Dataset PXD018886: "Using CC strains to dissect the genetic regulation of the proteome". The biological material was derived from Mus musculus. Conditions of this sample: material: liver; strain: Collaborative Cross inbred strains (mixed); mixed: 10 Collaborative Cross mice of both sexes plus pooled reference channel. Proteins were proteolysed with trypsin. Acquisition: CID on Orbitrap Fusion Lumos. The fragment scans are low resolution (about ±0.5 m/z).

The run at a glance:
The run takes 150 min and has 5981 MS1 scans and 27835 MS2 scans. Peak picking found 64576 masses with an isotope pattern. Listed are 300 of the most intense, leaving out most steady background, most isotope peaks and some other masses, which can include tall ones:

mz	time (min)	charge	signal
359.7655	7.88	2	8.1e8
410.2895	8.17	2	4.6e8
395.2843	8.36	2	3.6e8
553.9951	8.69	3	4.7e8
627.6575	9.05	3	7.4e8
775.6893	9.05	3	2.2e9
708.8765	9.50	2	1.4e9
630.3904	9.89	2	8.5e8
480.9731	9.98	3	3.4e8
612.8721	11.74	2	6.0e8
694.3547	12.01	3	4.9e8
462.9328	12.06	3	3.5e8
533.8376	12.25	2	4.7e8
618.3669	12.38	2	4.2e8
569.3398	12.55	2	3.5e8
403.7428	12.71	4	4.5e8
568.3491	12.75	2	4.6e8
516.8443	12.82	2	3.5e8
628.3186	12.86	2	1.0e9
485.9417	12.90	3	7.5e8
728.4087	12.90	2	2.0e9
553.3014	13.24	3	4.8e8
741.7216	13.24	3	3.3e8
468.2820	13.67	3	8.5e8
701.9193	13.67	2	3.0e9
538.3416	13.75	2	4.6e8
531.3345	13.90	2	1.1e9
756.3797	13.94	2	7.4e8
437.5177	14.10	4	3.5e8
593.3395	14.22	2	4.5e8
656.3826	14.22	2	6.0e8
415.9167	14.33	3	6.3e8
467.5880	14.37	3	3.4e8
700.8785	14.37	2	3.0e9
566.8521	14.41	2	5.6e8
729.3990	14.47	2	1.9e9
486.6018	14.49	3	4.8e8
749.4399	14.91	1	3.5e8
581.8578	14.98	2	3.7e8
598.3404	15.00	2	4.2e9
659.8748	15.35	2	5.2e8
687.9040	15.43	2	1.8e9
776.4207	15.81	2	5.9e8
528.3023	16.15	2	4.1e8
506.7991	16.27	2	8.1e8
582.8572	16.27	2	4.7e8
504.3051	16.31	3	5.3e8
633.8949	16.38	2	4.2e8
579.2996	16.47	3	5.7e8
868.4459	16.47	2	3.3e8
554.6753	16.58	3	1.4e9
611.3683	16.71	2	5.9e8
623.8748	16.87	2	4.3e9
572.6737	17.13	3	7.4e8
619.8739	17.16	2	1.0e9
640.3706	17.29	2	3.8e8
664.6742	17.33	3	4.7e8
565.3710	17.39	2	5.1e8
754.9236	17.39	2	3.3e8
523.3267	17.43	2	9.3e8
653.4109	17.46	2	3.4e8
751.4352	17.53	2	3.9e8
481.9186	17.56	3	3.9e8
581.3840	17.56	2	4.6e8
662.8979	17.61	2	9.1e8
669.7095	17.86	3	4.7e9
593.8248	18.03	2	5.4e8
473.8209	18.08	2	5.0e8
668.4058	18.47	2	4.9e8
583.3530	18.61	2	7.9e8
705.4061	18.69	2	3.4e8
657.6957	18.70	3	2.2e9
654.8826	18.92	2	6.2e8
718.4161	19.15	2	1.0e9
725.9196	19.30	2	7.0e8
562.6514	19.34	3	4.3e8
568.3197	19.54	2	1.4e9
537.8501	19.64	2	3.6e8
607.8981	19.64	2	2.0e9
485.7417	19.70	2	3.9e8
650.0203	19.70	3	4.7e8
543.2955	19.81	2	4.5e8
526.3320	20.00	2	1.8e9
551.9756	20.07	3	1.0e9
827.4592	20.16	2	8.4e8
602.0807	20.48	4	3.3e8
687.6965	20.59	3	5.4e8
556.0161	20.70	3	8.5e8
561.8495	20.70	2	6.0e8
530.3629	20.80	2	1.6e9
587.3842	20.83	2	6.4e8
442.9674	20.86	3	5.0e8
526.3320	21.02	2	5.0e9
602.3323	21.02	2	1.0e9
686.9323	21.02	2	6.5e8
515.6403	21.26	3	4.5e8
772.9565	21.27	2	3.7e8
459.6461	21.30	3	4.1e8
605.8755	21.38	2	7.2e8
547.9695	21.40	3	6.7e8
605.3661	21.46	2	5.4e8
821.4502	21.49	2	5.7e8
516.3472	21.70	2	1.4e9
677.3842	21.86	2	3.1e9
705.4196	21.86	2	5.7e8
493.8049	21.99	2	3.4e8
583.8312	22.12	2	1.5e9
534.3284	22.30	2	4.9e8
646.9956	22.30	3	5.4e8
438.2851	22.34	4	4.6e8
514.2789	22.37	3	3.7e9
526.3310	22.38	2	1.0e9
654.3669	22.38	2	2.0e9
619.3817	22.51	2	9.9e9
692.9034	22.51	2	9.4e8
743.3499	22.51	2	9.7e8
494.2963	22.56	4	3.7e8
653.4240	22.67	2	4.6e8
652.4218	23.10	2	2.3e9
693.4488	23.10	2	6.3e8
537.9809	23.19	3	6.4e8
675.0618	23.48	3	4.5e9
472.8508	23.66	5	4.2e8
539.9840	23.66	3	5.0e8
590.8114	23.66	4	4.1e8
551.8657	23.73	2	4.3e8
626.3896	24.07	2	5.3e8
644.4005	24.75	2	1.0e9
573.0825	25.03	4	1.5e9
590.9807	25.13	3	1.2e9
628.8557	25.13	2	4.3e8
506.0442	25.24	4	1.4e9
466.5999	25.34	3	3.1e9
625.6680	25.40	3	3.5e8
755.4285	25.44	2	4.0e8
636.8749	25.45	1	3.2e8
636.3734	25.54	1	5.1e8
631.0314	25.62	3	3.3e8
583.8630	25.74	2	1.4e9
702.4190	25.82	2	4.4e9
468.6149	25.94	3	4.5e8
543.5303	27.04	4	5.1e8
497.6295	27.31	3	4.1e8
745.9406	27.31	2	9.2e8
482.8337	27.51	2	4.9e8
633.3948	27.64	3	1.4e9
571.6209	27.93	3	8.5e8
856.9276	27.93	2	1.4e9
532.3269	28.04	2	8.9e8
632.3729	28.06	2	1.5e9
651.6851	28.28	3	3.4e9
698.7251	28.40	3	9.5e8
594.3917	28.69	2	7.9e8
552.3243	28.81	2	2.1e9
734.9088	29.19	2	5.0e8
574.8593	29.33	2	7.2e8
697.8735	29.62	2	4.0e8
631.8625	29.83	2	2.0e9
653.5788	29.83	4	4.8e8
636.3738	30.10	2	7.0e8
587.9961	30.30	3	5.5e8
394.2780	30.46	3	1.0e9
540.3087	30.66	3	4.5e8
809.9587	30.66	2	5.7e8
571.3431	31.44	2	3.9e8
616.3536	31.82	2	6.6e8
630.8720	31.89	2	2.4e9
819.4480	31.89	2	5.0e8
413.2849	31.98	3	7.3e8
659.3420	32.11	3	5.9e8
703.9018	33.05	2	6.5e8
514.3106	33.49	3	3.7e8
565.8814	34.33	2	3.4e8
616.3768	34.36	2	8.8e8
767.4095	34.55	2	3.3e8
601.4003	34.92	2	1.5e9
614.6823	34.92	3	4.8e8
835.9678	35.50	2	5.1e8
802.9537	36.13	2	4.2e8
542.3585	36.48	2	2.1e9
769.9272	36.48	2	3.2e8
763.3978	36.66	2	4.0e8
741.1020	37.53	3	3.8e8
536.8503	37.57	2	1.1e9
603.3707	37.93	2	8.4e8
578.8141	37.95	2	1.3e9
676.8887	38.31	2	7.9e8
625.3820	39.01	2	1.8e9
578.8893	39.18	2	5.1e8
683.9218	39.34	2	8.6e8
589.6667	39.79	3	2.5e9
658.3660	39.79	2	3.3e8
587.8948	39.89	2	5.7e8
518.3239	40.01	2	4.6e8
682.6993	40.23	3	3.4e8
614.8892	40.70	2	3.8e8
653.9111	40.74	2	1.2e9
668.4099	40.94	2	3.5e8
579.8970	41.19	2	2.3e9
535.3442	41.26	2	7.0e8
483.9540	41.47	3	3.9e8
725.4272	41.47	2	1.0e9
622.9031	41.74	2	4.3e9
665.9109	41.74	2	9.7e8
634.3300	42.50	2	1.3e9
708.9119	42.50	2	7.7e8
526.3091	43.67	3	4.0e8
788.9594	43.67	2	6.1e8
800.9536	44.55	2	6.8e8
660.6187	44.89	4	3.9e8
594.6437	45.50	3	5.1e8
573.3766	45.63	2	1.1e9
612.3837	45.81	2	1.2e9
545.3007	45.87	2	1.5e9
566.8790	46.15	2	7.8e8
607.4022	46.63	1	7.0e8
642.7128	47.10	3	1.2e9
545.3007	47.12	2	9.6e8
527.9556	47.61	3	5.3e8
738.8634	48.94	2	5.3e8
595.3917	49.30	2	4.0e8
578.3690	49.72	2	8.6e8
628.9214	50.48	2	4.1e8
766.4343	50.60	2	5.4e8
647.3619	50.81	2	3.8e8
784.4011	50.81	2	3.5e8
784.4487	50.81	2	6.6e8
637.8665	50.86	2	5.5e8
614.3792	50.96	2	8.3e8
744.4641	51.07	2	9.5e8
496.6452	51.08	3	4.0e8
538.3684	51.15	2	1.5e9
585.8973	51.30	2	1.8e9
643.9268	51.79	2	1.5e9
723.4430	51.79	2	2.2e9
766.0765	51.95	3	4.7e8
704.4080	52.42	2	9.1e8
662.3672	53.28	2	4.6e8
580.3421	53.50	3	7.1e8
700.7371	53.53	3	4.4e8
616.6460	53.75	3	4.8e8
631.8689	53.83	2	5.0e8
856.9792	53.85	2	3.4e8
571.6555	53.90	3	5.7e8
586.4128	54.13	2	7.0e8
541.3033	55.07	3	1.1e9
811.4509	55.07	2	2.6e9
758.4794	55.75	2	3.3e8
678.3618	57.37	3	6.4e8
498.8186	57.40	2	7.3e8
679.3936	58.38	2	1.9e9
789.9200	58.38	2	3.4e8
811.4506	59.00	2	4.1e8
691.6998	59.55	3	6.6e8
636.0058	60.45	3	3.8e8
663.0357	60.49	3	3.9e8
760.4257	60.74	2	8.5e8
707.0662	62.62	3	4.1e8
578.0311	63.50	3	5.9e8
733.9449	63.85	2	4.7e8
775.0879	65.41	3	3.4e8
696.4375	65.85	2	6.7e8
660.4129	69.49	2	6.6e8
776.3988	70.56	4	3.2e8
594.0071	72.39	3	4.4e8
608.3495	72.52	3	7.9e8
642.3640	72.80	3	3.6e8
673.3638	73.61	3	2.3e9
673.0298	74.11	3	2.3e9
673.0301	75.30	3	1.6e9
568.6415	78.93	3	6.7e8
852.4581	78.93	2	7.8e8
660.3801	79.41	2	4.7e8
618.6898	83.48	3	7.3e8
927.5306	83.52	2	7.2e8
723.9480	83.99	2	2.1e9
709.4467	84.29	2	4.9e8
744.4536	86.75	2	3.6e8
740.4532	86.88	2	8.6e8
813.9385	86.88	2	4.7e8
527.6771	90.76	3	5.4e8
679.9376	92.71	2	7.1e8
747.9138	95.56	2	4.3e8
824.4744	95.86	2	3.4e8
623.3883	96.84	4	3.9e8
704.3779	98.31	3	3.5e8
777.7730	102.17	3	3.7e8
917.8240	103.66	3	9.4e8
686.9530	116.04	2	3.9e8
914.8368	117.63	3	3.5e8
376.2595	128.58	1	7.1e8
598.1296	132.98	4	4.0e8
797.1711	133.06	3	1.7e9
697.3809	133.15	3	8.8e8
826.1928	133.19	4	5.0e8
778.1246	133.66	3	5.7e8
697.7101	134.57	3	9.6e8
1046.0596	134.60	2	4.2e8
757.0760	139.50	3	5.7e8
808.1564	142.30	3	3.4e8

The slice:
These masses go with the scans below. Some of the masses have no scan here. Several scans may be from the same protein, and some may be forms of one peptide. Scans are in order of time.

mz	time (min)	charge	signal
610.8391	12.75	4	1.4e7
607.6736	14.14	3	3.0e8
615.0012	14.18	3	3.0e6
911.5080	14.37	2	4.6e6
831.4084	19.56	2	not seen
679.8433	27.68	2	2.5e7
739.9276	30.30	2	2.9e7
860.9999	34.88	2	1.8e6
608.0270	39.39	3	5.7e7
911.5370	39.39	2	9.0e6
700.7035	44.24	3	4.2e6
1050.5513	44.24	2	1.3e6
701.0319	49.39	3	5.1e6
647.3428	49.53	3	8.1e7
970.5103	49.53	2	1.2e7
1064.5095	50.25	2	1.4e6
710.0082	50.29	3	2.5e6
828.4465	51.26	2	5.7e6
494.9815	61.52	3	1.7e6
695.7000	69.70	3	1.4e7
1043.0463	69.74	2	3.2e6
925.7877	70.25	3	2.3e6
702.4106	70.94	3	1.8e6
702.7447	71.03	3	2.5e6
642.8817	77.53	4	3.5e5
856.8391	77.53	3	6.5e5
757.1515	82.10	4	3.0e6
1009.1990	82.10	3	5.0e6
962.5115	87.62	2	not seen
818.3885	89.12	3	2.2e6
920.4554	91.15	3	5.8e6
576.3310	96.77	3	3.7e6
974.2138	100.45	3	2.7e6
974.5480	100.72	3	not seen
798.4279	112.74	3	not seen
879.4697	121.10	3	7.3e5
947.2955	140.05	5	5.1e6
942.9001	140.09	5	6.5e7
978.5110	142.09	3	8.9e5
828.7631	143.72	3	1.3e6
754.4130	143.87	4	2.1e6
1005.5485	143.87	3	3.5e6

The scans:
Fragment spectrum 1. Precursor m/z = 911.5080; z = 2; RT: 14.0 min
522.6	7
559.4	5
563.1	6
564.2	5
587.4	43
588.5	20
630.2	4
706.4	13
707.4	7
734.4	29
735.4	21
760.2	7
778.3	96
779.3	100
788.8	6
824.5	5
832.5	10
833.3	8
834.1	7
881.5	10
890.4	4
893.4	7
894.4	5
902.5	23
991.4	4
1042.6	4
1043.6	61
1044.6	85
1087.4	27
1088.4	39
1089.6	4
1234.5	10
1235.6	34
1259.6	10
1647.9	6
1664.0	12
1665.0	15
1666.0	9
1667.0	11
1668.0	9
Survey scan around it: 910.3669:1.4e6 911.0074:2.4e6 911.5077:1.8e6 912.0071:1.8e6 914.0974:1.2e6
Ion assignments: 563.1 is y5, 778.3 is y8 +GSA, 893.4 is y9 +D, 1087.4 is y11 +PP, 1234.5 is y12 +F, 587.4 is b1 +[TMT6plex]-K[TMT6plex], 734.4 is b2 +F, 1043.6 is b5 +PPD, 779.3 is b11-H2O(2+), 559.4 is a1, 706.4 is a2, 588.5 is b1 isotope
Possible peptides:
1) [TMT6plex]-K[TMT6plex]FPPDGSAPYGAR isolated at M+1 (confident)

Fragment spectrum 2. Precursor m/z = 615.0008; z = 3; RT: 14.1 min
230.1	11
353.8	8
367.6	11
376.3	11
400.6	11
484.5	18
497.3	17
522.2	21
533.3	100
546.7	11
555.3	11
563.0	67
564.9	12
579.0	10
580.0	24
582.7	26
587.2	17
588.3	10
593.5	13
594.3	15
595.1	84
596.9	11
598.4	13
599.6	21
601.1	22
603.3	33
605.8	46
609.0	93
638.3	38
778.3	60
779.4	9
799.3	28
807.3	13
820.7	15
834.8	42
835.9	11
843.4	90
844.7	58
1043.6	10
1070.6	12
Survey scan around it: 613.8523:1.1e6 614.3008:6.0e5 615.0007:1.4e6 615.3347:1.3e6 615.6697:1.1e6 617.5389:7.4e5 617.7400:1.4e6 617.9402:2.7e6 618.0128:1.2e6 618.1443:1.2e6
Ion assignments: 563.0 is y5, 778.3 is y8 +GSA, 555.3 is y11(2+) +PPD[Cation:Na], 587.2 is b1 +[TMT6plex]-K[TMT6plex], 367.6 is b2(2+) +F, 533.3 is b5(2+) +PPD[Cation:Na], 605.8 is b7(2+) +GS, 799.3 is b11(2+), 834.8 is b12(2+) +A, 609.0 is precursor-H2O(3+), 779.4 is y8 isotope
Possible peptides:
1) [TMT6plex]-K[TMT6plex]FPPDGSAPYGAR + a sodium ion in place of a proton (+21.982 Da) (site open) (fairly confident)

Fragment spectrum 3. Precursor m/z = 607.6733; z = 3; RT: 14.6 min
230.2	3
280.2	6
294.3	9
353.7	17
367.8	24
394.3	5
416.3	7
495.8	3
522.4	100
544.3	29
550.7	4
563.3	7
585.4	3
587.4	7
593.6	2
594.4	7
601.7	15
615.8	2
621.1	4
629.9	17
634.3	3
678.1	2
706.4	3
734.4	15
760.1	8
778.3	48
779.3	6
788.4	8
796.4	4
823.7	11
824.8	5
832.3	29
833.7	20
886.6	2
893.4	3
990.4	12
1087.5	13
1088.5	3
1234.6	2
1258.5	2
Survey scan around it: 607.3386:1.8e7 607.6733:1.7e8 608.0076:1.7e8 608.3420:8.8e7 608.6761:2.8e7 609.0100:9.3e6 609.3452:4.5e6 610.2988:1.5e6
Compared with scan 2, the neutral mass is about 21.98 Da lighter. Shared peaks include that scan's b1, b2(2+), y5 and y8. Shifted by that mass, divided by the ion's charge: that scan's b5(2+) to 522.4, b7(2+) to 594.4, b11(2+) to 788.4, b12(2+) to 823.7, y11(2+) to 544.3.
Ion assignments: 563.3 is y5, 634.3 is y6 +A, 778.3 is y8 +GS, 893.4 is y9 +D, 990.4 is y10 +P, 495.8 is y10(2+), 1087.5 is y11 +P, 544.3 is y11(2+), 1234.6 is y12 +F, 587.4 is b1 +[TMT6plex]-K[TMT6plex], 294.3 is b1(2+), 734.4 is b2 +F, 367.8 is b2(2+), 416.3 is b3(2+) +P, 522.4 is b5(2+) +PD, 550.7 is b6(2+) +G, 594.4 is b7(2+) +S, 1258.5 is b8 +A, 629.9 is b8(2+), 760.1 is b10(2+) +PY, 788.4 is b11(2+) +G, 823.7 is b12(2+) +A, 585.4 is b7-H2O(2+), 601.7 is precursor-H2O(3+), 779.3 is y8 isotope, 1088.5 is y11 isotope
Possible peptides:
1) [TMT6plex]-K[TMT6plex]FPPDGSAPYGAR (confident)

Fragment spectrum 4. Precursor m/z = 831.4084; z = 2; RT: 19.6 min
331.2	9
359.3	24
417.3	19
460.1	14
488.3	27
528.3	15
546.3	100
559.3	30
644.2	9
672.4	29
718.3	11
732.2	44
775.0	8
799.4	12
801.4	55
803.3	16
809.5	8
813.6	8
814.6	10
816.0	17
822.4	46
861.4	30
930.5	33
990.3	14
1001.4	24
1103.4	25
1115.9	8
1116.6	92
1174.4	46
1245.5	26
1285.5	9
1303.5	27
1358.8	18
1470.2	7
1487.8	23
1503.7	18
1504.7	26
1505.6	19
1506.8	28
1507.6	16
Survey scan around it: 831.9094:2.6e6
Ion assignments: 417.3 is y3 +LER, 546.3 is y4 +E, 732.2 is y6 +AD, 861.4 is y7 +E, 990.3 is y8 +E, 1103.4 is y9 +L, 1174.4 is y10 +A, 1303.5 is y11 +E, 359.3 is b1 +[TMT6plex]-E, 488.3 is b2 +E, 559.3 is b3 +A, 672.4 is b4 +L, 801.4 is b5 +E, 930.5 is b6 +E, 1001.4 is b7 +A, 1116.6 is b8 +D, 1245.5 is b9 +E, 1358.8 is b10 +L, 1487.8 is b11 +E, 528.3 is y4-H2O, 1285.5 is y11-H2O, 331.2 is a1, 460.1 is a2, 644.2 is y5-NH3 or a4, 822.4 is precursor-H2O(2+)
Possible peptides:
1) [TMT6plex]-EEALEEADELER (confident)

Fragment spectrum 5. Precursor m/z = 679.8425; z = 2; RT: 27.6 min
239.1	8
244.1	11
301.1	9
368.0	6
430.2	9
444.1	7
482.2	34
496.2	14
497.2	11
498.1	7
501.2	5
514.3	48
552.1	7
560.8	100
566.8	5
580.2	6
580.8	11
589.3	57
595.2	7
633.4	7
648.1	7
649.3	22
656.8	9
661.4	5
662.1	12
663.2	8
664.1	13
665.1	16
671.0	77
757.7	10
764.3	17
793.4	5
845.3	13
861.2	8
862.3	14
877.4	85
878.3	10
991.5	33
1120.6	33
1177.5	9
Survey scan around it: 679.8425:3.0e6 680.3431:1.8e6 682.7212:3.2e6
Ion assignments: 239.1 is y2 +GY, 368.0 is y3 +E, 482.2 is y4 +N, 595.2 is y5 +L, 845.3 is y7 +YS, 514.3 is b3 +[TMT6plex]-GNI, 764.3 is b5 +YS, 877.4 is b6 +L, 991.5 is b7 +N, 1120.6 is b8 +E, 1177.5 is b9 +G, 496.2 is b3-H2O, 649.3 is a4, 671.0 is precursor-H2O(2+), 878.3 is b6 isotope
Possible peptides:
1) [TMT6plex]-GNIYSLNEGY (confident)

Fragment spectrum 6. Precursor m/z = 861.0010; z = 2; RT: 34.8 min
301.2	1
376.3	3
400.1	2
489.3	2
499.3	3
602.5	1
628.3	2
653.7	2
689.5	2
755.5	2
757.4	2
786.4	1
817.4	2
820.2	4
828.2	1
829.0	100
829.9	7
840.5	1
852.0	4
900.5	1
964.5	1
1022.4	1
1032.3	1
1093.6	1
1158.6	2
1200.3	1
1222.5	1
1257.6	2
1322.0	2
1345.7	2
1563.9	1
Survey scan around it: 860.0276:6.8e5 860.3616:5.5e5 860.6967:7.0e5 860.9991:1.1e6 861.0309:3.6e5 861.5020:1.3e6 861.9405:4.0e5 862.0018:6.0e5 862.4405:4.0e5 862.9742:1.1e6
Ion assignments: 376.3 is y1 +K[TMT6plex], 689.5 is y4 +SLL, 301.2 is b1 +[TMT6plex]-A, 400.1 is b2 +V, 499.3 is b3 +V, 628.3 is b4 +E, 757.4 is b5 +E, 1345.7 is b10, 852.0 is precursor-H2O(2+)
Possible peptides:
1) [TMT6plex]-AVVEEM[Oxidation]QSLLK[TMT6plex] (confident)

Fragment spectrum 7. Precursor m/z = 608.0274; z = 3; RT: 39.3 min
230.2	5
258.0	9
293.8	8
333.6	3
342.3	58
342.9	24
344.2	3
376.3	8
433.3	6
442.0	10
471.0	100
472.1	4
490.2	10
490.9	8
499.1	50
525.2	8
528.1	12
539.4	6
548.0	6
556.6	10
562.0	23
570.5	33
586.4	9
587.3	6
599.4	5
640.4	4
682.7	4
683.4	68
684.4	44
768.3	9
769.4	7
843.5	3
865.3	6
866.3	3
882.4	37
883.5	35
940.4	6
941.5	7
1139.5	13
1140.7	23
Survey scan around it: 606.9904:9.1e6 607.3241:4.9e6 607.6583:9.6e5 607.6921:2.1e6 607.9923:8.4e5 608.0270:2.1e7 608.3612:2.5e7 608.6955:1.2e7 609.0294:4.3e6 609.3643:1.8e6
Ion assignments: 376.3 is y1 +K[TMT6plex], 586.4 is y3 +PL, 293.8 is y3(2+), 683.4 is y4 +P, 342.3 is y4(2+), 843.5 is y5 +C[Carbamidomethyl], 940.4 is y6 +P, 471.0 is y6(2+), 528.1 is y7(2+) +N, 539.4 is b3 +[TMT6plex]-VPI, 640.4 is b4 +T, 768.3 is b5 +Q, 882.4 is b6 +N, 442.0 is b6(2+), 490.2 is b7(2+) +P, 1139.5 is b8 +C[Carbamidomethyl], 570.5 is b8(2+), 865.3 is b6-NH3, 866.3 is b6-NH3 isotope
Possible peptides:
1) [TMT6plex]-VPITQNPC[Carbamidomethyl]PPLK[TMT6plex] (confident)

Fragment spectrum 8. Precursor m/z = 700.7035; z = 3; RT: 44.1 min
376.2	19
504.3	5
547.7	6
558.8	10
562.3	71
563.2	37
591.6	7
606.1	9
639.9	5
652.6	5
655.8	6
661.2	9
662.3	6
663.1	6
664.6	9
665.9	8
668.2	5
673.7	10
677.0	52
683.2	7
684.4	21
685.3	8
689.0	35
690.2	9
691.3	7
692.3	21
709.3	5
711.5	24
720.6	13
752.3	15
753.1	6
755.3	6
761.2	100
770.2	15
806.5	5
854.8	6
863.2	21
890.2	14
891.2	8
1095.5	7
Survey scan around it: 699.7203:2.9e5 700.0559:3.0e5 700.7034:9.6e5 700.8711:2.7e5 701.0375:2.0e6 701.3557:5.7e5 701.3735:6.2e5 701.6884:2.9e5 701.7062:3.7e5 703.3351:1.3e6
Ion assignments: 376.2 is y1 +K[TMT6plex], 562.3 is y2 +W, 661.2 is y3 +V, 606.1 is y9(2+), 890.2 is b7, 547.7 is b9(2+) +GF, 677.0 is b12(2+) +SNG, 720.6 is b13(2+) +S, 770.2 is b14(2+) +V, 863.2 is b15(2+) +W, 755.3 is y12-H2O(2+), 711.5 is b13-H2O(2+), 761.2 is b14-H2O(2+), 692.3 is a5, 891.2 is b7 isotope
Possible peptides:
1) [TMT6plex]-ATNGM[Oxidation]GIGFSNGSVWK[TMT6plex] (fairly confident)

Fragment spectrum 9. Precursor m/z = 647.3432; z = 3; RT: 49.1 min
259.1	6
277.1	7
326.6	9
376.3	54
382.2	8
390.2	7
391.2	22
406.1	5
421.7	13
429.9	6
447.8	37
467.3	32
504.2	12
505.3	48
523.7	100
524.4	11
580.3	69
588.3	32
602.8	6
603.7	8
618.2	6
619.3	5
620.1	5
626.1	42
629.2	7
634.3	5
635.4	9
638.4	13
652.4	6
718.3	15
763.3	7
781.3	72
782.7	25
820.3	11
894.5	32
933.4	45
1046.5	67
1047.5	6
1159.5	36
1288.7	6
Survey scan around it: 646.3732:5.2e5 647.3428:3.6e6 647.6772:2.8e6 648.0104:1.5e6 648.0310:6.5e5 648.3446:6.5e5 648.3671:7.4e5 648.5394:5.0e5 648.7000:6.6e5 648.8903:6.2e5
Ion assignments: 376.3 is y1 +K[TMT6plex], 505.3 is y2 +E, 652.4 is y3 +M[Oxidation], 326.6 is y3(2+), 781.3 is y4 +E, 391.2 is y4(2+), 894.5 is y5 +I, 447.8 is y5(2+), 504.2 is y6(2+) +L, 820.3 is b5, 933.4 is b6 +L, 467.3 is b6(2+), 1046.5 is b7 +L, 523.7 is b7(2+), 1159.5 is b8 +I, 580.3 is b8(2+), 1288.7 is b9 +E, 718.3 is b10(2+) +M[Oxidation], 782.7 is b11(2+) +E, 634.3 is y3-H2O, 763.3 is y4-H2O, 1047.5 is b7 isotope
Possible peptides:
1) [TMT6plex]-DVTDC[Carbamidomethyl]LLIEM[Oxidation]EK[TMT6plex] (confident)

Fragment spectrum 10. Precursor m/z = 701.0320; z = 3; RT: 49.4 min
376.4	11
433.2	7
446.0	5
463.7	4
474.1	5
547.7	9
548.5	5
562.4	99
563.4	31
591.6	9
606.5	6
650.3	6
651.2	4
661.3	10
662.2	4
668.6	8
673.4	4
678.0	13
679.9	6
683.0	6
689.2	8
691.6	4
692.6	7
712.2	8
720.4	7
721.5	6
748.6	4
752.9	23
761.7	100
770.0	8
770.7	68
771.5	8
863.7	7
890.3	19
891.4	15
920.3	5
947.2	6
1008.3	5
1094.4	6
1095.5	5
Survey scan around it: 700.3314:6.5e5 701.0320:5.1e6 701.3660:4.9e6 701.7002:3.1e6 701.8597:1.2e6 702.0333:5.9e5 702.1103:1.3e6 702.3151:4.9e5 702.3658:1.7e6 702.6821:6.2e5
Compared with scan 8, the neutral mass is about 0.99 Da heavier. Shared peaks include that scan's b7, b9(2+), y1, y2, y3 and y9(2+).
Ion assignments: 376.4 is y1 +K[TMT6plex], 562.4 is y2 +W, 661.3 is y3 +V, 920.3 is y6 +N[Deamidated]GS, 606.5 is y9(2+) +GFS, 691.6 is y11(2+) +GI, 720.4 is b5, 890.3 is b7 +GI, 947.2 is b8 +G, 1094.4 is b9 +F, 547.7 is b9(2+), 591.6 is b10(2+) +S, 770.7 is b14(2+), 761.7 is b14-H2O(2+), 712.2 is b13-H2O(2+) or b13-NH3(2+), 563.4 is y2 isotope, 662.2 is y3 isotope, 1095.5 is b9 isotope
Possible peptides:
1) [TMT6plex]-ATNGM[Oxidation]GIGFSN[Deamidated]GSVWK[TMT6plex] (fairly confident)
2) [TMT6plex]-ATN[Deamidated]GM[Oxidation]GIGFSNGSVWK[TMT6plex] (doubtful)
The peaks do not settle the modification site.

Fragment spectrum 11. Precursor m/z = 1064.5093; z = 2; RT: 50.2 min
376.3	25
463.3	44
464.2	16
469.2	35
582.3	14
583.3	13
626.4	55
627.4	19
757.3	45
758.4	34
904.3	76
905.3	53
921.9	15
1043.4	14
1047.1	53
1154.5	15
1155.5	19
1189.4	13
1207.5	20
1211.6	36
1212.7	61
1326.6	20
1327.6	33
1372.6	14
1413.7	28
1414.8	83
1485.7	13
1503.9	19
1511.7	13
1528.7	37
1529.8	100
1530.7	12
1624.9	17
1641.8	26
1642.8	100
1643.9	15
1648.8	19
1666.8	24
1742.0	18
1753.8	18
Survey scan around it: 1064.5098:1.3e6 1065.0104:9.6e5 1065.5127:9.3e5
Ion assignments: 376.3 is y1 +K[TMT6plex], 463.3 is y2 +S, 626.4 is y3 +Y, 757.3 is y4 +M, 904.3 is y5 +F, 1154.5 is y7 +SY, 1211.6 is y8 +G, 1326.6 is y9 +D, 1413.7 is y10 +S, 1528.7 is y11 +D, 1641.8 is y12 +L, 921.9 is y14(2+) +TV, 469.2 is b5-H2O, 582.3 is b6-H2O, 1043.4 is b11-H2O, 1207.5 is b12-NH3, 1485.7 is b14-NH3, 1648.8 is b15-NH3, 464.2 is y2 isotope, 627.4 is y3 isotope, 905.3 is y5 isotope
Possible peptides:
1) NTATVLDSDGSYFMYSK[TMT6plex] (confident)

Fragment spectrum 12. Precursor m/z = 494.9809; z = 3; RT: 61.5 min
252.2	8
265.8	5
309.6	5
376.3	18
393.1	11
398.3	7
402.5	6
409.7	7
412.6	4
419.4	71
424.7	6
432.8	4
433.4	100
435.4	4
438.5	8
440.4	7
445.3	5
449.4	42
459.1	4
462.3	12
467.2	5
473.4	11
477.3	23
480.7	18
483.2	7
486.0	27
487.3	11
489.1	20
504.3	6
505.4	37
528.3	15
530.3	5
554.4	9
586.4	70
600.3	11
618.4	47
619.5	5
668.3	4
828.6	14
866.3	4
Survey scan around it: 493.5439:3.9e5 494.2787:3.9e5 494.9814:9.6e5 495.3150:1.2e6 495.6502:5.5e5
Ion assignments: 376.3 is y1 +K[TMT6plex], 473.4 is y2 +P, 586.4 is y3 +L, 393.1 is y5(2+) +PT, 445.3 is a2, 449.4 is b6(2+) or y6(2+), 554.4 is b8(2+) or y8-H2O(2+), 489.1 is precursor-H2O(3+)
Possible peptides:
1) [TMT6plex]-QDLLPTLPK[TMT6plex] (doubtful)

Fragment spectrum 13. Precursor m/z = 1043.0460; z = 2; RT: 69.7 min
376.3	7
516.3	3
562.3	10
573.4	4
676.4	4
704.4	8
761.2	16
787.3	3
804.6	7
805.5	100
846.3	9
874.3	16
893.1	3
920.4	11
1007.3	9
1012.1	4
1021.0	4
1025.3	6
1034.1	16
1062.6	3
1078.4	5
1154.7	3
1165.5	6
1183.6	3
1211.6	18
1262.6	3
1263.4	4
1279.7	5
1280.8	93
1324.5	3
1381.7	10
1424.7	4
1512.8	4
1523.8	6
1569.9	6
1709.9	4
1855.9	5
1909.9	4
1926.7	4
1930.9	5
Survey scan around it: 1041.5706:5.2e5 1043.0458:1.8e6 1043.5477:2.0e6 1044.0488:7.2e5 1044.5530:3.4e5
Against scan 10, the neutral mass is about 16.00 Da lighter. Shared peaks include scan 10's y1, y2 and y6. Shifted by that mass: that scan's b5 to 704.4, b7 to 874.3, b9 to 1078.4.
Ion assignments: 376.3 is y1 +K[TMT6plex], 562.3 is y2 +W, 805.5 is y5 +GSV, 920.4 is y6 +N[Deamidated], 1007.3 is y7 +S, 1154.7 is y8 +F, 1211.6 is y9 +G, 1324.5 is y10 +I, 1381.7 is y11 +G, 1512.8 is y12 +M, 1569.9 is y13 +G, 893.1 is y15(2+) +TN, 516.3 is b3 +[TMT6plex]-ATN, 573.4 is b4 +G, 704.4 is b5 +M, 761.2 is b6 +G, 874.3 is b7 +I, 1078.4 is b9 +GF, 1165.5 is b10 +S, 1280.8 is b11 +N[Deamidated], 1424.7 is b13 +GS, 1523.8 is b14 +V, 1709.9 is b15 +W, 787.3 is y5-H2O, 1262.6 is b11-H2O, 1263.4 is b11-NH3, 676.4 is a5, 846.3 is a7, 1034.1 is precursor-H2O(2+)
Possible peptides:
1) [TMT6plex]-ATNGMGIGFSN[Deamidated]GSVWK[TMT6plex] (confident)

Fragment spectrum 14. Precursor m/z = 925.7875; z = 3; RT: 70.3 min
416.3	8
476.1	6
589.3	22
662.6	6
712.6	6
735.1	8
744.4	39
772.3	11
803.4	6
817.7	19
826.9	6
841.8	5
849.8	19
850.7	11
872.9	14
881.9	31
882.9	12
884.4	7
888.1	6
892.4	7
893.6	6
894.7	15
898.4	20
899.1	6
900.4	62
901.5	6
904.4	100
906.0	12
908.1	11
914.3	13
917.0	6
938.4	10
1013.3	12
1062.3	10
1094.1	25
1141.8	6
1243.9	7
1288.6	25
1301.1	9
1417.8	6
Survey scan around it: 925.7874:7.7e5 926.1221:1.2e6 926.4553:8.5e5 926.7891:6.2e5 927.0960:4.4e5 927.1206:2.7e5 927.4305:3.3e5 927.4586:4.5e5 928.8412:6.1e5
Ion assignments: 476.1 is y4, 589.3 is y5 +I, 803.4 is y7 +VD, 900.4 is y8 +P, 1013.3 is y9 +L, 1288.6 is y11 +FQ, 1417.8 is y12 +E, 894.7 is y15(2+) +M[Oxidation]SH, 416.3 is b2 +[TMT6plex]-AD, 772.3 is b6, 744.4 is b13(2+), 817.7 is b14(2+) +F, 881.9 is b15(2+) +Q, 938.4 is b16(2+) +L, 1094.1 is b19(2+) +PVD, 1243.9 is b22(2+) +IGE, 1301.1 is b23(2+) +D, 872.9 is b15-H2O(2+), 901.5 is y8 isotope
Possible peptides:
1) [TMT6plex]-ADVGSIGGTM[Oxidation]SHEFQLPVDIGEDR (confident)

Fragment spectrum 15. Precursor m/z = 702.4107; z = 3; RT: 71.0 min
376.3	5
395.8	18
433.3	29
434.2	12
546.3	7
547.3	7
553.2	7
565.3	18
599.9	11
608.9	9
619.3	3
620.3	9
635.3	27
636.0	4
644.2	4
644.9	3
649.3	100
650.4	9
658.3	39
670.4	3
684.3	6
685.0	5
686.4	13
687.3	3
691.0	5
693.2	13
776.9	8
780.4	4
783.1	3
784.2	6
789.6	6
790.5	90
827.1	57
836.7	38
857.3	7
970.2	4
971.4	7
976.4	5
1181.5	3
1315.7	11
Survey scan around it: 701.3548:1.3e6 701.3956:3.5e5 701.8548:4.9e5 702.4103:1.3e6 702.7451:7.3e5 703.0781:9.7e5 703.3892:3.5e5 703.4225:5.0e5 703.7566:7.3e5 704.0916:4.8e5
Ion assignments: 376.3 is y1 +K[TMT6plex], 433.3 is y2 +G, 546.3 is y3 +L, 790.5 is y5 +PF, 395.8 is y5(2+), 976.4 is y7 +SV, 635.3 is y10(2+) +PPV, 776.9 is y13(2+) +PGE, 553.2 is b3 +[TMT6plex]-SHV, 565.3 is b9(2+), 608.9 is b10(2+) +S, 1315.7 is b11 +V, 658.3 is b11(2+), 780.4 is b13(2+) +PF, 691.0 is y11-H2O(2+), 599.9 is b10-H2O(2+), 649.3 is b11-H2O(2+), 434.2 is y2 isotope
Possible peptides:
1) [TMT6plex]-SHVPGEPPVSVPFLGK[TMT6plex] (confident)

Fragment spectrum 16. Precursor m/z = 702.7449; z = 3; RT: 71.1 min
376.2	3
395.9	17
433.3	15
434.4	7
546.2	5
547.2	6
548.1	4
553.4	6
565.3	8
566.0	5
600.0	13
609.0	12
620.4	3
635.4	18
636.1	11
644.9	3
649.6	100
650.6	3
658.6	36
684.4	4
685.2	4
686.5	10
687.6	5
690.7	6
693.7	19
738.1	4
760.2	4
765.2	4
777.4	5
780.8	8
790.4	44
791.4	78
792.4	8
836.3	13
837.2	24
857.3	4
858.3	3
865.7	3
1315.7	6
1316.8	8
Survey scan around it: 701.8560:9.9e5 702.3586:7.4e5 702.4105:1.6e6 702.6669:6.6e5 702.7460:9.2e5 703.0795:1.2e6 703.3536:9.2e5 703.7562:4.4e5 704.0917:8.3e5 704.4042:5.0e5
Ion assignments: 376.2 is y1 +K[TMT6plex], 433.3 is y2 +G, 546.2 is y3 +L, 790.4 is y5 +PF, 395.9 is y5(2+), 635.4 is y10(2+), 553.4 is b3 +[TMT6plex]-SHV, 836.3 is b6 +PGE, 565.3 is b9(2+) +PPV, 609.0 is b10(2+) +S, 1315.7 is b11 +V, 658.6 is b11(2+), 837.2 is b14(2+) +PFL, 865.7 is b15(2+) +G, 600.0 is b10-H2O(2+), 649.6 is b11-H2O(2+)
Possible peptides:
1) [TMT6plex]-SHVPGEPPVSVPFLGK[TMT6plex] isolated at M+1 (confident)

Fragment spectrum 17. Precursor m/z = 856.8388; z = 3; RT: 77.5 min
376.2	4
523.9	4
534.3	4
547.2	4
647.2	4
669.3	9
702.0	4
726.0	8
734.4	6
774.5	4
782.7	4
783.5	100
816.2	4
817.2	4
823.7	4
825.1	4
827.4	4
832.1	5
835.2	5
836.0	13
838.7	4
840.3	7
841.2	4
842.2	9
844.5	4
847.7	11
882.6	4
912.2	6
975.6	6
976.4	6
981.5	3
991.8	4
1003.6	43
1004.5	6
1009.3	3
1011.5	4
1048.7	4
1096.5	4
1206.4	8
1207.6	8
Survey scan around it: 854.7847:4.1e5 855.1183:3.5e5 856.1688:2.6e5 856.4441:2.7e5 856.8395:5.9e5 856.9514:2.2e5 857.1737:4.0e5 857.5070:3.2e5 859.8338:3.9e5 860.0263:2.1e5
Ion assignments: 376.2 is y1 +K[TMT6plex], 534.3 is y3 +SA, 734.4 is y5 +SI, 1003.6 is y8 +PTA, 547.2 is b3 +[TMT6plex]-FGI, 523.9 is b6(2+) +AAK[TMT6plex], 783.5 is b10(2+), 832.1 is b11(2+) +P, 882.6 is b12(2+) +T, 669.3 is b8(2+) or y15-NH3(3+), 1004.5 is y8 isotope
Possible peptides:
1) [TMT6plex]-FGIAAK[TMT6plex]YQLDPTASISAK[TMT6plex] (confident)

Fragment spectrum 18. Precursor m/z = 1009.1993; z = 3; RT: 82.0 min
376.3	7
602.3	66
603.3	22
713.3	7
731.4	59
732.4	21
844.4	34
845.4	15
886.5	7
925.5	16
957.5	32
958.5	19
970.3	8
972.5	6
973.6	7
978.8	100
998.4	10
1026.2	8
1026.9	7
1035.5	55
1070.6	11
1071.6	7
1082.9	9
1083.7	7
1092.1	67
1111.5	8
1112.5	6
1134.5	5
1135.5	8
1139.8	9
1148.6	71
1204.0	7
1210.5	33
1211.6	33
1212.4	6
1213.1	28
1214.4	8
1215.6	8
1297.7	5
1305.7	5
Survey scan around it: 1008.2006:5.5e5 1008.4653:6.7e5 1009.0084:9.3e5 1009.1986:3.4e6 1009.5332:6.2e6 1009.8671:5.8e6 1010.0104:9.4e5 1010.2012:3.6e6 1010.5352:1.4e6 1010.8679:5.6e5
Ion assignments: 376.3 is y1 +K[TMT6plex], 602.3 is y3 +PE, 731.4 is y4 +E, 844.4 is y5 +I, 957.5 is y6 +I, 1070.6 is y7 +I, 998.4 is b7, 1111.5 is b8 +L, 1210.5 is b9 +V, 1297.7 is b10 +S, 978.8 is b16(2+), 1035.5 is b17(2+) +I, 1213.1 is b20(2+) +IIE, 713.3 is y4-H2O, 1082.9 is b18-H2O(2+) or b18-NH3(2+), 1135.5 is y18-NH3(2+) or y18-H2O(2+), 603.3 is y3 isotope, 732.4 is y4 isotope, 845.4 is y5 isotope, 958.5 is y6 isotope, 1071.6 is y7 isotope, 1112.5 is b8 isotope
Possible peptides:
1) [TMT6plex]-SSYATC[Carbamidomethyl]VLVSEENTNAIIIEPEK[TMT6plex] (fairly confident)

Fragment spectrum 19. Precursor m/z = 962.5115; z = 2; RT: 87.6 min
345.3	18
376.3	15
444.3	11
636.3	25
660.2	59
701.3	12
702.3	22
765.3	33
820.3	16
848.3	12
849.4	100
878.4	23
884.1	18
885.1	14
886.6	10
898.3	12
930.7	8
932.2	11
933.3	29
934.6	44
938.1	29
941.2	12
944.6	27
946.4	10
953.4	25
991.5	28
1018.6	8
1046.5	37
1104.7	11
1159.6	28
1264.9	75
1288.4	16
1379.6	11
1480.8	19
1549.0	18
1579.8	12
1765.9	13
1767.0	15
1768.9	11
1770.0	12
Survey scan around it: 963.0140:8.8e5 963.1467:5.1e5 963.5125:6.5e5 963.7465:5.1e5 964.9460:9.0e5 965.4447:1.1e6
Compared with scan 9, the neutral mass is about 16.00 Da lighter. The peaks in common include scan 9's b5, b6, b7, b8, b9 and y1. Moved by the same mass: that scan's y3 to 636.3, y4 to 765.3, y5 to 878.4.
Ion assignments: 376.3 is y1 +K[TMT6plex], 636.3 is y3 +ME, 765.3 is y4 +E, 878.4 is y5 +I, 991.5 is y6 +L, 1104.7 is y7 +L, 1264.9 is y8 +C[Carbamidomethyl], 1379.6 is y9 +D, 1480.8 is y10 +T, 1579.8 is y11 +V, 345.3 is b1 +[TMT6plex]-D, 444.3 is b2 +V, 660.2 is b4 +TD, 820.3 is b5 +C[Carbamidomethyl], 933.3 is b6 +L, 1046.5 is b7 +L, 1159.6 is b8 +I, 1288.4 is b9 +E, 1018.6 is a7, 953.4 is precursor-H2O(2+)
Possible peptides:
1) [TMT6plex]-DVTDC[Carbamidomethyl]LLIEMEK[TMT6plex] (confident)

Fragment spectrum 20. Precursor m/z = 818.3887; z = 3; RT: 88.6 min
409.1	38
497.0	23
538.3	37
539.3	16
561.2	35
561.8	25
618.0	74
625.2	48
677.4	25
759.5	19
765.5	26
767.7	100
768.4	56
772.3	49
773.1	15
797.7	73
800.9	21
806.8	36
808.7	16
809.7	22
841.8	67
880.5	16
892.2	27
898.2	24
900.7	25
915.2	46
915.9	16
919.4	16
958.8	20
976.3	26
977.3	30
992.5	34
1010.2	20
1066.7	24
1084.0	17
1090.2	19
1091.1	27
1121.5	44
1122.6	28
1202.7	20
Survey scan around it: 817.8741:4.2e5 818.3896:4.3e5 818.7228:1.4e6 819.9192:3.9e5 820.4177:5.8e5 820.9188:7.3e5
Ion assignments: 409.1 is y3 +SFR, 538.3 is y4 +E, 625.2 is y5 +S, 772.3 is y6 +F, 919.4 is y7 +F, 976.3 is y8 +G, 677.4 is b4, 992.5 is b7 +SDI, 1121.5 is b8 +E, 618.0 is b9(2+) +I, 767.7 is b12(2+) +ENG, 841.8 is b13(2+) +F, 915.2 is b14(2+) +F, 958.8 is b15(2+) +S, 1066.7 is b17(2+) +ES, 539.3 is y4 isotope, 773.1 is y6 isotope, 1122.6 is b8 isotope
Possible peptides:
1) [TMT6plex]-TC[Carbamidomethyl]SVSDIEIENGFFSESFR (confident)

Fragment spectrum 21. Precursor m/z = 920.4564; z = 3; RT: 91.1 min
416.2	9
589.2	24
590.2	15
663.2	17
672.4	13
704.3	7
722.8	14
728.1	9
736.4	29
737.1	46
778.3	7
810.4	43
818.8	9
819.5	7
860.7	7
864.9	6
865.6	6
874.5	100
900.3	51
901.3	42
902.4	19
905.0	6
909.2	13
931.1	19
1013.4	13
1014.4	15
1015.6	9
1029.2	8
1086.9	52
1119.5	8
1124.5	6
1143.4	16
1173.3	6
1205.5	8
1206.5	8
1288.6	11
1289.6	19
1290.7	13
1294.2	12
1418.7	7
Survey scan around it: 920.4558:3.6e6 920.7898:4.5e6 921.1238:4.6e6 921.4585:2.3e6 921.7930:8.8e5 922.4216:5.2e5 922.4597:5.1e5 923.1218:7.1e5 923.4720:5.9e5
Compared with scan 14, this peptide measures about 15.99 Da lighter. Shared peaks include scan 14's b2, y5, y8, y9 and y11. Shifted by that mass, divided by the ion's charge: that scan's b13(2+) to 736.4.
Ion assignments: 589.2 is y5, 704.3 is y6 +D, 900.3 is y8 +PV, 1013.4 is y9 +L, 1288.6 is y11 +FQ, 778.3 is y13(2+) +HE, 416.2 is b2 +[TMT6plex]-AD, 1205.5 is b11, 736.4 is b13(2+) +HE, 810.4 is b14(2+) +F, 1124.5 is y10-NH3, 864.9 is b15-H2O(2+)
Possible peptides:
1) [TMT6plex]-ADVGSIGGTMSHEFQLPVDIGEDR (fairly confident)

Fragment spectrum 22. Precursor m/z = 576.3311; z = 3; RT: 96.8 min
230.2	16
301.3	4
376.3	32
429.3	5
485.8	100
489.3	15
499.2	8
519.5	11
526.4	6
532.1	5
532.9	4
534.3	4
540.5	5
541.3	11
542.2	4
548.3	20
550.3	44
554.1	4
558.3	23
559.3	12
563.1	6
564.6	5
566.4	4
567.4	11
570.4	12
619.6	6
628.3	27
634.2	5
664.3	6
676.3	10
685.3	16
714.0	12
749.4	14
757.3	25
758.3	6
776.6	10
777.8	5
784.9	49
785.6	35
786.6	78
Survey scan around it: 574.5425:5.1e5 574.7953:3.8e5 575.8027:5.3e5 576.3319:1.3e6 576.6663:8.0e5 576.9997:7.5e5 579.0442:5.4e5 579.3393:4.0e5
Ion assignments: no ion series assigned
Possible peptides: not identified

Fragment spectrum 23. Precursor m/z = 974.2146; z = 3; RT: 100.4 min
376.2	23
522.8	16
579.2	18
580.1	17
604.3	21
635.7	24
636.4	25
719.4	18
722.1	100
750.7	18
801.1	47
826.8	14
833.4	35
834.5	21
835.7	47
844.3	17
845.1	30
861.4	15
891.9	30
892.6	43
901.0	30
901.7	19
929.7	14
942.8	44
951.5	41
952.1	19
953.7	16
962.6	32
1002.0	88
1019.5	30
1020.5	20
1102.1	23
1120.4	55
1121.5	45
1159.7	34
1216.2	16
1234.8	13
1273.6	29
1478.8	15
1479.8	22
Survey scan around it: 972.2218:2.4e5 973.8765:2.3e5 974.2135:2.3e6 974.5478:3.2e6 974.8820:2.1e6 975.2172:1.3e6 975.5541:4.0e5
Ion assignments: 376.2 is y1 +K[TMT6plex], 604.3 is y3 +LD, 719.4 is y4 +D, 833.4 is y5 +N, 1019.5 is y6 +W, 1120.4 is y7 +T, 1478.8 is y11, 522.8 is b5(2+), 579.2 is b6(2+) +L, 635.7 is b7(2+) +L, 722.1 is b9(2+) +GD, 750.7 is b10(2+) +G, 801.1 is b11(2+) +T, 844.3 is b12(2+) +S, 901.0 is b13(2+) +I, 951.5 is b14(2+) +T, 1273.6 is b19(2+), 891.9 is b13-H2O(2+), 834.5 is y5 isotope, 1020.5 is y6 isotope, 1121.5 is y7 isotope
Possible peptides:
1) [TMT6plex]-K[TMT6plex]EIQSLLGDGTSITWNDLDK[TMT6plex] (confident)

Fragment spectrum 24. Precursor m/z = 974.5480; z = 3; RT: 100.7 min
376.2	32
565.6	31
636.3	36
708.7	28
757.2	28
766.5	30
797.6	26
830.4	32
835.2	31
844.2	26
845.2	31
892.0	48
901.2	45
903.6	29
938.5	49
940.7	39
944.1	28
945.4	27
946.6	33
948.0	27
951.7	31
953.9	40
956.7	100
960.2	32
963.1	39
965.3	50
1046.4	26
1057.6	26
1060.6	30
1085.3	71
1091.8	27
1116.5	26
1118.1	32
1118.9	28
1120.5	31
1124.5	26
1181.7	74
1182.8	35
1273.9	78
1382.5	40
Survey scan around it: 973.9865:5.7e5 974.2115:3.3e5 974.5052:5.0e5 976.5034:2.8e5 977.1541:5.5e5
Ion assignments: 376.2 is y1 +K[TMT6plex], 1120.5 is y7, 797.6 is y12(2+), 1046.4 is y17(2+), 844.2 is b12(2+), 901.2 is b13(2+) +I, 951.7 is b14(2+) +T
Possible peptides:
1) [TMT6plex]-K[TMT6plex]EIQSLLGDGTSITWNDLDK[TMT6plex] isolated at M+1 (tentative)

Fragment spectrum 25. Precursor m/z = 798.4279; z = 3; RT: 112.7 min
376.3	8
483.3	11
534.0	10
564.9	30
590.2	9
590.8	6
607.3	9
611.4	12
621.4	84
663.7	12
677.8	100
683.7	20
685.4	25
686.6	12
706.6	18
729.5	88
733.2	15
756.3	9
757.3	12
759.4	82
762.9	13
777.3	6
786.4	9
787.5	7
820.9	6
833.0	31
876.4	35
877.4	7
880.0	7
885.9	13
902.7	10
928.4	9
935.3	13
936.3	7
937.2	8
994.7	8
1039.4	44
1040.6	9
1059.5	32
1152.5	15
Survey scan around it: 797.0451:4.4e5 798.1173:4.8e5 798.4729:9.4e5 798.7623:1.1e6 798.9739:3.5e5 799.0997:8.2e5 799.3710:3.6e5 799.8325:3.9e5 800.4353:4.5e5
Ion assignments: 729.5 is y6, 876.4 is y7 +F, 1039.4 is y8 +Y, 1152.5 is y9 +I, 376.3 is b5(2+), 483.3 is b7(2+) +VD, 564.9 is b8(2+) +Y, 621.4 is b9(2+) +L, 677.8 is b10(2+) +I, 759.4 is b11(2+) +Y, 833.0 is b12(2+) +F, 733.2 is b5-H2O, 877.4 is y7 isotope
Possible peptides:
1) [TMT6plex]-IHVN[Deamidated]GVDYLIYFPITQDR (leaning)

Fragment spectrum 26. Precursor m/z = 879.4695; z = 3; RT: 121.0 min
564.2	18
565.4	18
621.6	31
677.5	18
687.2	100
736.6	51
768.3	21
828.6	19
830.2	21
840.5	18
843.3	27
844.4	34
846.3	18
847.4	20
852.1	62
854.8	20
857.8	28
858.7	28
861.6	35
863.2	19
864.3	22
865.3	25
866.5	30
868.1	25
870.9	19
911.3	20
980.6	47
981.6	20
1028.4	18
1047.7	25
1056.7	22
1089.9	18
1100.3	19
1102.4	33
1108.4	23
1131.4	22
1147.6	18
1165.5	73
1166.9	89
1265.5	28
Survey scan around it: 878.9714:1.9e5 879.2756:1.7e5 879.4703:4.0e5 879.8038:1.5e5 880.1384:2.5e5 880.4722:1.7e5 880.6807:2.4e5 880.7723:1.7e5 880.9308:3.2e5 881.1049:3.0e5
Ion assignments: 564.2 is y4, 865.3 is y7 +STL, 1108.4 is y9 +QD, 1165.5 is y10 +G, 911.3 is y15(2+), 1089.9 is y16(2+) +K[TMT6plex], 846.3 is y19(3+) +MLD, 1131.4 is b7, 687.2 is b9(2+) +QI, 736.6 is b10(2+) +V, 980.6 is b15(2+)
Possible peptides:
1) VMLDK[TMT6plex]WEQIVGQDSTLEIFR (confident)

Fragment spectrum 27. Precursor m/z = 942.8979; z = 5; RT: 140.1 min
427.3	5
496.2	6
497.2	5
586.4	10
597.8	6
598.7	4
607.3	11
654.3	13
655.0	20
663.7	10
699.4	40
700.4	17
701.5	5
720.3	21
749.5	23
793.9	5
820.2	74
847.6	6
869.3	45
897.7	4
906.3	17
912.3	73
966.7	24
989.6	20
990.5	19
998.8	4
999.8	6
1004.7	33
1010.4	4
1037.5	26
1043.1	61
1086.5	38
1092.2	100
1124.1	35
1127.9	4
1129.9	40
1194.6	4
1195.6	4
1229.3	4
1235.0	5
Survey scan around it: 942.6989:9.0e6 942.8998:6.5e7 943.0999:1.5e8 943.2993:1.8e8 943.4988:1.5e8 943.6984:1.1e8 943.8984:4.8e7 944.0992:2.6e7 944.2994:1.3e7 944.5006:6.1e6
Ion assignments: 1229.3 is y17(2+), 820.2 is y17(3+), 869.3 is y18(3+) +F, 586.4 is b4, 699.4 is b5 +I, 897.7 is b7 +PT, 663.7 is b11(2+), 989.6 is b16(2+), 1127.9 is b18(2+) +EF, 1194.6 is b10-H2O, 700.4 is b5 isotope, 1195.6 is b10-H2O isotope
Possible peptides:
1) [TMT6plex]-GTVVIPTLDSLLFDNYEFPDPETFK[TMT6plex]PEHFLNENGK[TMT6plex] (tentative)

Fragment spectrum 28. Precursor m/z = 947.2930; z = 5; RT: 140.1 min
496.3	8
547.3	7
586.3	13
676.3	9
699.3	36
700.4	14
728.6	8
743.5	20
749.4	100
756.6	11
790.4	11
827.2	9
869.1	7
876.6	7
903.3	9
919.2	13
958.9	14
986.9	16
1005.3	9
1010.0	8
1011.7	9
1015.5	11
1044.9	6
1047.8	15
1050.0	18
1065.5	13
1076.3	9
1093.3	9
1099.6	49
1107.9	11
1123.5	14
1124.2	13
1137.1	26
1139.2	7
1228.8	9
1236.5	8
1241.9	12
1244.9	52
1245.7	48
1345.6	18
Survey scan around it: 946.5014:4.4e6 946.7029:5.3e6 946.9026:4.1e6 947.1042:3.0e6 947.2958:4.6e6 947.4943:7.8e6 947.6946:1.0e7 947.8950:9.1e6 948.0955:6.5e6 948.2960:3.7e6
Ion assignments: no ion series assigned
Possible peptides: no reliable match

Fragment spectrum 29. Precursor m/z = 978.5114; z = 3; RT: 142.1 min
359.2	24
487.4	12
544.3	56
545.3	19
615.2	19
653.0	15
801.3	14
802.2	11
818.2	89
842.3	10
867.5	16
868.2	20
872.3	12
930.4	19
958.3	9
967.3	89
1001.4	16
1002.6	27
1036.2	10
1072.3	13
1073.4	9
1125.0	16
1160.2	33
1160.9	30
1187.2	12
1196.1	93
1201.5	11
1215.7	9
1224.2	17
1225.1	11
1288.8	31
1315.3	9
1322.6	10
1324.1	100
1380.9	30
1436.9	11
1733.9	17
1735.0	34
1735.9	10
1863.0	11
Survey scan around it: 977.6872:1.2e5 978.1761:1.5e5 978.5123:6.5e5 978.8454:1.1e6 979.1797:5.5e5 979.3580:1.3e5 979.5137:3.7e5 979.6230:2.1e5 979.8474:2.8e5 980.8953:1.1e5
Ion assignments: 359.2 is y3 +ALR, 544.3 is y5 +GQ, 615.2 is y6 +A, 930.4 is y9 +EDA, 1001.4 is y10 +A, 1072.3 is y11 +A, 872.3 is b7, 1322.6 is b11, 818.2 is b14(2+) +LQA, 1733.9 is b15 +V, 867.5 is b15(2+), 967.3 is b17(2+) +QA, 1002.6 is b18(2+) +A, 1125.0 is b20(2+) +ED, 1160.2 is b21(2+) +A, 1196.1 is b22(2+) +A, 1224.2 is b23(2+) +G, 1324.1 is b25(2+) +QA, 801.3 is y8 or b6, 545.3 is y5 isotope, 1073.4 is y11 isotope
Possible peptides:
1) [TMT6plex]-AVEASNAYSSILQAVQAAEDAAGQALR (fairly confident)

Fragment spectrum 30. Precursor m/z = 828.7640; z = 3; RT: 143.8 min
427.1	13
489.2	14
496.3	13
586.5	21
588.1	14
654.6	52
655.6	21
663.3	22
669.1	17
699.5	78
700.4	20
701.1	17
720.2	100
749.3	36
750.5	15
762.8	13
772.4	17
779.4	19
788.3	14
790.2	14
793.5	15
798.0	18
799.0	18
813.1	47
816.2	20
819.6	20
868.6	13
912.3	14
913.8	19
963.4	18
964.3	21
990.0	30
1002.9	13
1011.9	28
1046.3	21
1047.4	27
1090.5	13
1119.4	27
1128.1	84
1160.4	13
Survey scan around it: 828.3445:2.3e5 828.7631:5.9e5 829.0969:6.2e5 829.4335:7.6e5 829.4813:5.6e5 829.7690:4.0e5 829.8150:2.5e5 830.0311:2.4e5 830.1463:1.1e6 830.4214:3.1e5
Ion assignments: 1046.3 is y8, 586.5 is b4, 699.5 is b5 +I, 663.3 is b11(2+), 720.2 is b12(2+) +L, 793.5 is b13(2+) +F, 990.0 is b16(2+) +DNY, 1128.1 is b18(2+) +EF, 489.2 is y4-H2O, 654.6 is b11-H2O(2+), 700.4 is b5 isotope
Possible peptides:
1) [TMT6plex]-GTVVIPTLDSLLFDNYEFPD (tentative)

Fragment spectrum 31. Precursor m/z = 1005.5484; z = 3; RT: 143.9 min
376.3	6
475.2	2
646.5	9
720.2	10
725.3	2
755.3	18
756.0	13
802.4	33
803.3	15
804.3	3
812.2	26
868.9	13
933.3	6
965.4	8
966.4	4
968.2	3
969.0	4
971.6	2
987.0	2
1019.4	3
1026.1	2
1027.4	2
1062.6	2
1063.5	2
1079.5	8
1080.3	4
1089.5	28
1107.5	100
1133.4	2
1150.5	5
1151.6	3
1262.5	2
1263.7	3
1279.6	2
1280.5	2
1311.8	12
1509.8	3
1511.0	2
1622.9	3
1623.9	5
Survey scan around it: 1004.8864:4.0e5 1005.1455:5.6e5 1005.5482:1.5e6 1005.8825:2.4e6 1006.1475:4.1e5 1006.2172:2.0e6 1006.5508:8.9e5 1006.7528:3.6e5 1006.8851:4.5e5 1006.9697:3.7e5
Ion assignments: 376.3 is y1 +K[TMT6plex], 475.2 is y2 +V, 802.4 is y5 +PET, 965.4 is y6 +Y, 1079.5 is y7 +N, 1150.5 is y8 +A, 1279.6 is y9 +E, 725.3 is b5, 646.5 is b9(2+), 720.2 is b10(2+) +F, 1509.8 is b11 +A, 755.3 is b11(2+), 1622.9 is b12 +I, 812.2 is b12(2+), 868.9 is b13(2+) +L, 933.3 is b14(2+) +E, 1107.5 is b17(2+) +ANY, 1062.6 is y7-NH3, 1262.5 is y9-NH3, 1263.7 is a9, 803.3 is y5 isotope, 966.4 is y6 isotope, 1151.6 is y8 isotope
Possible peptides:
1) [TMT6plex]-PAVEVYQQFFAILEANYPETVK[TMT6plex] (fairly confident)

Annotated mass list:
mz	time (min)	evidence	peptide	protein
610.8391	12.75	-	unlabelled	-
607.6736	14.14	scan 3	[TMT6plex]-K[TMT6plex]FPPDGSAPYGAR	Fbp1
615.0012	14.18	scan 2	[TMT6plex]-K[TMT6plex]FPPDGSAPYGAR with a sodium ion in place of a proton (+21.982 Da) (unlocalised)	Fbp1
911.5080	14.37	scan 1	[TMT6plex]-K[TMT6plex]FPPDGSAPYGAR isolated at M+1	Fbp1
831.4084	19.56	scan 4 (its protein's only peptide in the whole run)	[TMT6plex]-EEALEEADELER	Nol12 (rests on one peptide)
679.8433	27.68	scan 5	[TMT6plex]-GNIYSLNEGY	Fbp1
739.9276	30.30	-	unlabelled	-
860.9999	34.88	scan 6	[TMT6plex]-AVVEEM[Oxidation]QSLLK[TMT6plex]	Tbl2
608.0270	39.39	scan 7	[TMT6plex]-VPITQNPC[Carbamidomethyl]PPLK[TMT6plex]	Igh
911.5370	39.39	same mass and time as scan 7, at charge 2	[TMT6plex]-VPITQNPC[Carbamidomethyl]PPLK[TMT6plex]	Igh
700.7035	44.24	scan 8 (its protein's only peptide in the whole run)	[TMT6plex]-ATNGM[Oxidation]GIGFSNGSVWK[TMT6plex]	Cyp2c54 (rests on one peptide)
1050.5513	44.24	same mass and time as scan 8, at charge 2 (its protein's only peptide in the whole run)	[TMT6plex]-ATNGM[Oxidation]GIGFSNGSVWK[TMT6plex]	Cyp2c54 (rests on one peptide)
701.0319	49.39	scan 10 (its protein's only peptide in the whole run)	[TMT6plex]-ATNGM[Oxidation]GIGFSN[Deamidated]GSVWK[TMT6plex] (site uncertain)	Cyp2c54 (rests on one peptide)
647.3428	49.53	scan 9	[TMT6plex]-DVTDC[Carbamidomethyl]LLIEM[Oxidation]EK[TMT6plex]	Cyp2e1
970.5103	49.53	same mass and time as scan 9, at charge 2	[TMT6plex]-DVTDC[Carbamidomethyl]LLIEM[Oxidation]EK[TMT6plex]	Cyp2e1
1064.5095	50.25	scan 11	NTATVLDSDGSYFMYSK[TMT6plex]	Igh
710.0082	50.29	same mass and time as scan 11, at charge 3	NTATVLDSDGSYFMYSK[TMT6plex]	Igh
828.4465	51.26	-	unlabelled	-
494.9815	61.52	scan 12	[TMT6plex]-QDLLPTLPK[TMT6plex] (only a guess)	Sec14l4, if the peptide is right
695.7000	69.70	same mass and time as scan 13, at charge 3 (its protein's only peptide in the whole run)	[TMT6plex]-ATNGMGIGFSN[Deamidated]GSVWK[TMT6plex]	Cyp2c54 (rests on one peptide)
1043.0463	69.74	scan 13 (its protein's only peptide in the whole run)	[TMT6plex]-ATNGMGIGFSN[Deamidated]GSVWK[TMT6plex]	Cyp2c54 (rests on one peptide)
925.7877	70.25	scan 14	[TMT6plex]-ADVGSIGGTM[Oxidation]SHEFQLPVDIGEDR	Pars2
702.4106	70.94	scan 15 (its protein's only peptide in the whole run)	[TMT6plex]-SHVPGEPPVSVPFLGK[TMT6plex]	Pigo (rests on one peptide)
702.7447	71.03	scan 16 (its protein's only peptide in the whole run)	[TMT6plex]-SHVPGEPPVSVPFLGK[TMT6plex] isolated at M+1	Pigo (rests on one peptide)
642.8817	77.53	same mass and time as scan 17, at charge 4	[TMT6plex]-FGIAAK[TMT6plex]YQLDPTASISAK[TMT6plex]	Vdac2
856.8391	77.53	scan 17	[TMT6plex]-FGIAAK[TMT6plex]YQLDPTASISAK[TMT6plex]	Vdac2
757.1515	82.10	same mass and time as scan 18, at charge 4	[TMT6plex]-SSYATC[Carbamidomethyl]VLVSEENTNAIIIEPEK[TMT6plex]	Fbp1
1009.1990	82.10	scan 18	[TMT6plex]-SSYATC[Carbamidomethyl]VLVSEENTNAIIIEPEK[TMT6plex]	Fbp1
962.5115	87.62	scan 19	[TMT6plex]-DVTDC[Carbamidomethyl]LLIEMEK[TMT6plex]	Cyp2e1
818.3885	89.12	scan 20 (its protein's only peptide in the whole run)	[TMT6plex]-TC[Carbamidomethyl]SVSDIEIENGFFSESFR	Cfhr4 (rests on one peptide)
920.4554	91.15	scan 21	[TMT6plex]-ADVGSIGGTMSHEFQLPVDIGEDR	Pars2
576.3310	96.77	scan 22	unlabelled	-
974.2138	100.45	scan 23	[TMT6plex]-K[TMT6plex]EIQSLLGDGTSITWNDLDK[TMT6plex]	Cyp4a12a
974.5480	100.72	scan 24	[TMT6plex]-K[TMT6plex]EIQSLLGDGTSITWNDLDK[TMT6plex] isolated at M+1 (only a guess)	Cyp4a12a, if the peptide is right
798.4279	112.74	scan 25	[TMT6plex]-IHVN[Deamidated]GVDYLIYFPITQDR (uncertain)	Mrps9, if the peptide is right
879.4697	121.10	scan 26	VMLDK[TMT6plex]WEQIVGQDSTLEIFR	Cyp4a12a
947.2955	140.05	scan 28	unlabelled	-
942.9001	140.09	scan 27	[TMT6plex]-GTVVIPTLDSLLFDNYEFPDPETFK[TMT6plex]PEHFLNENGK[TMT6plex] (uncertain)	Cyp2e1, if the peptide is right
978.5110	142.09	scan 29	[TMT6plex]-AVEASNAYSSILQAVQAAEDAAGQALR	Lama5
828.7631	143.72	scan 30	[TMT6plex]-GTVVIPTLDSLLFDNYEFPD (uncertain)	Cyp2e1, if the peptide is right
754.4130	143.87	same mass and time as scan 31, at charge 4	[TMT6plex]-PAVEVYQQFFAILEANYPETVK[TMT6plex]	Sec14l4
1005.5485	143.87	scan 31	[TMT6plex]-PAVEVYQQFFAILEANYPETVK[TMT6plex]	Sec14l4

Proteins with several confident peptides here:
- Scans 1, 2, 3, 5 and 18: 3 peptides of Fructose-1,6-bisphosphatase 1 (Fbp1, Q9QXD6). These scans cover residues 88-110, 207-216 and 232-244 of its 338 residues.
- Scans 7 and 11: 2 peptides of Igh protein (Igh, Q58E56). These scans cover residues 243-254 and 423-439 of its 477 residues.
- Scans 23 and 26: 2 peptides of Cytochrome P450 4A12A (Cyp4a12a, Q91WL5). These scans cover residues 166-185 and 347-366 of its 508 residues. Scan 24 may belong here too.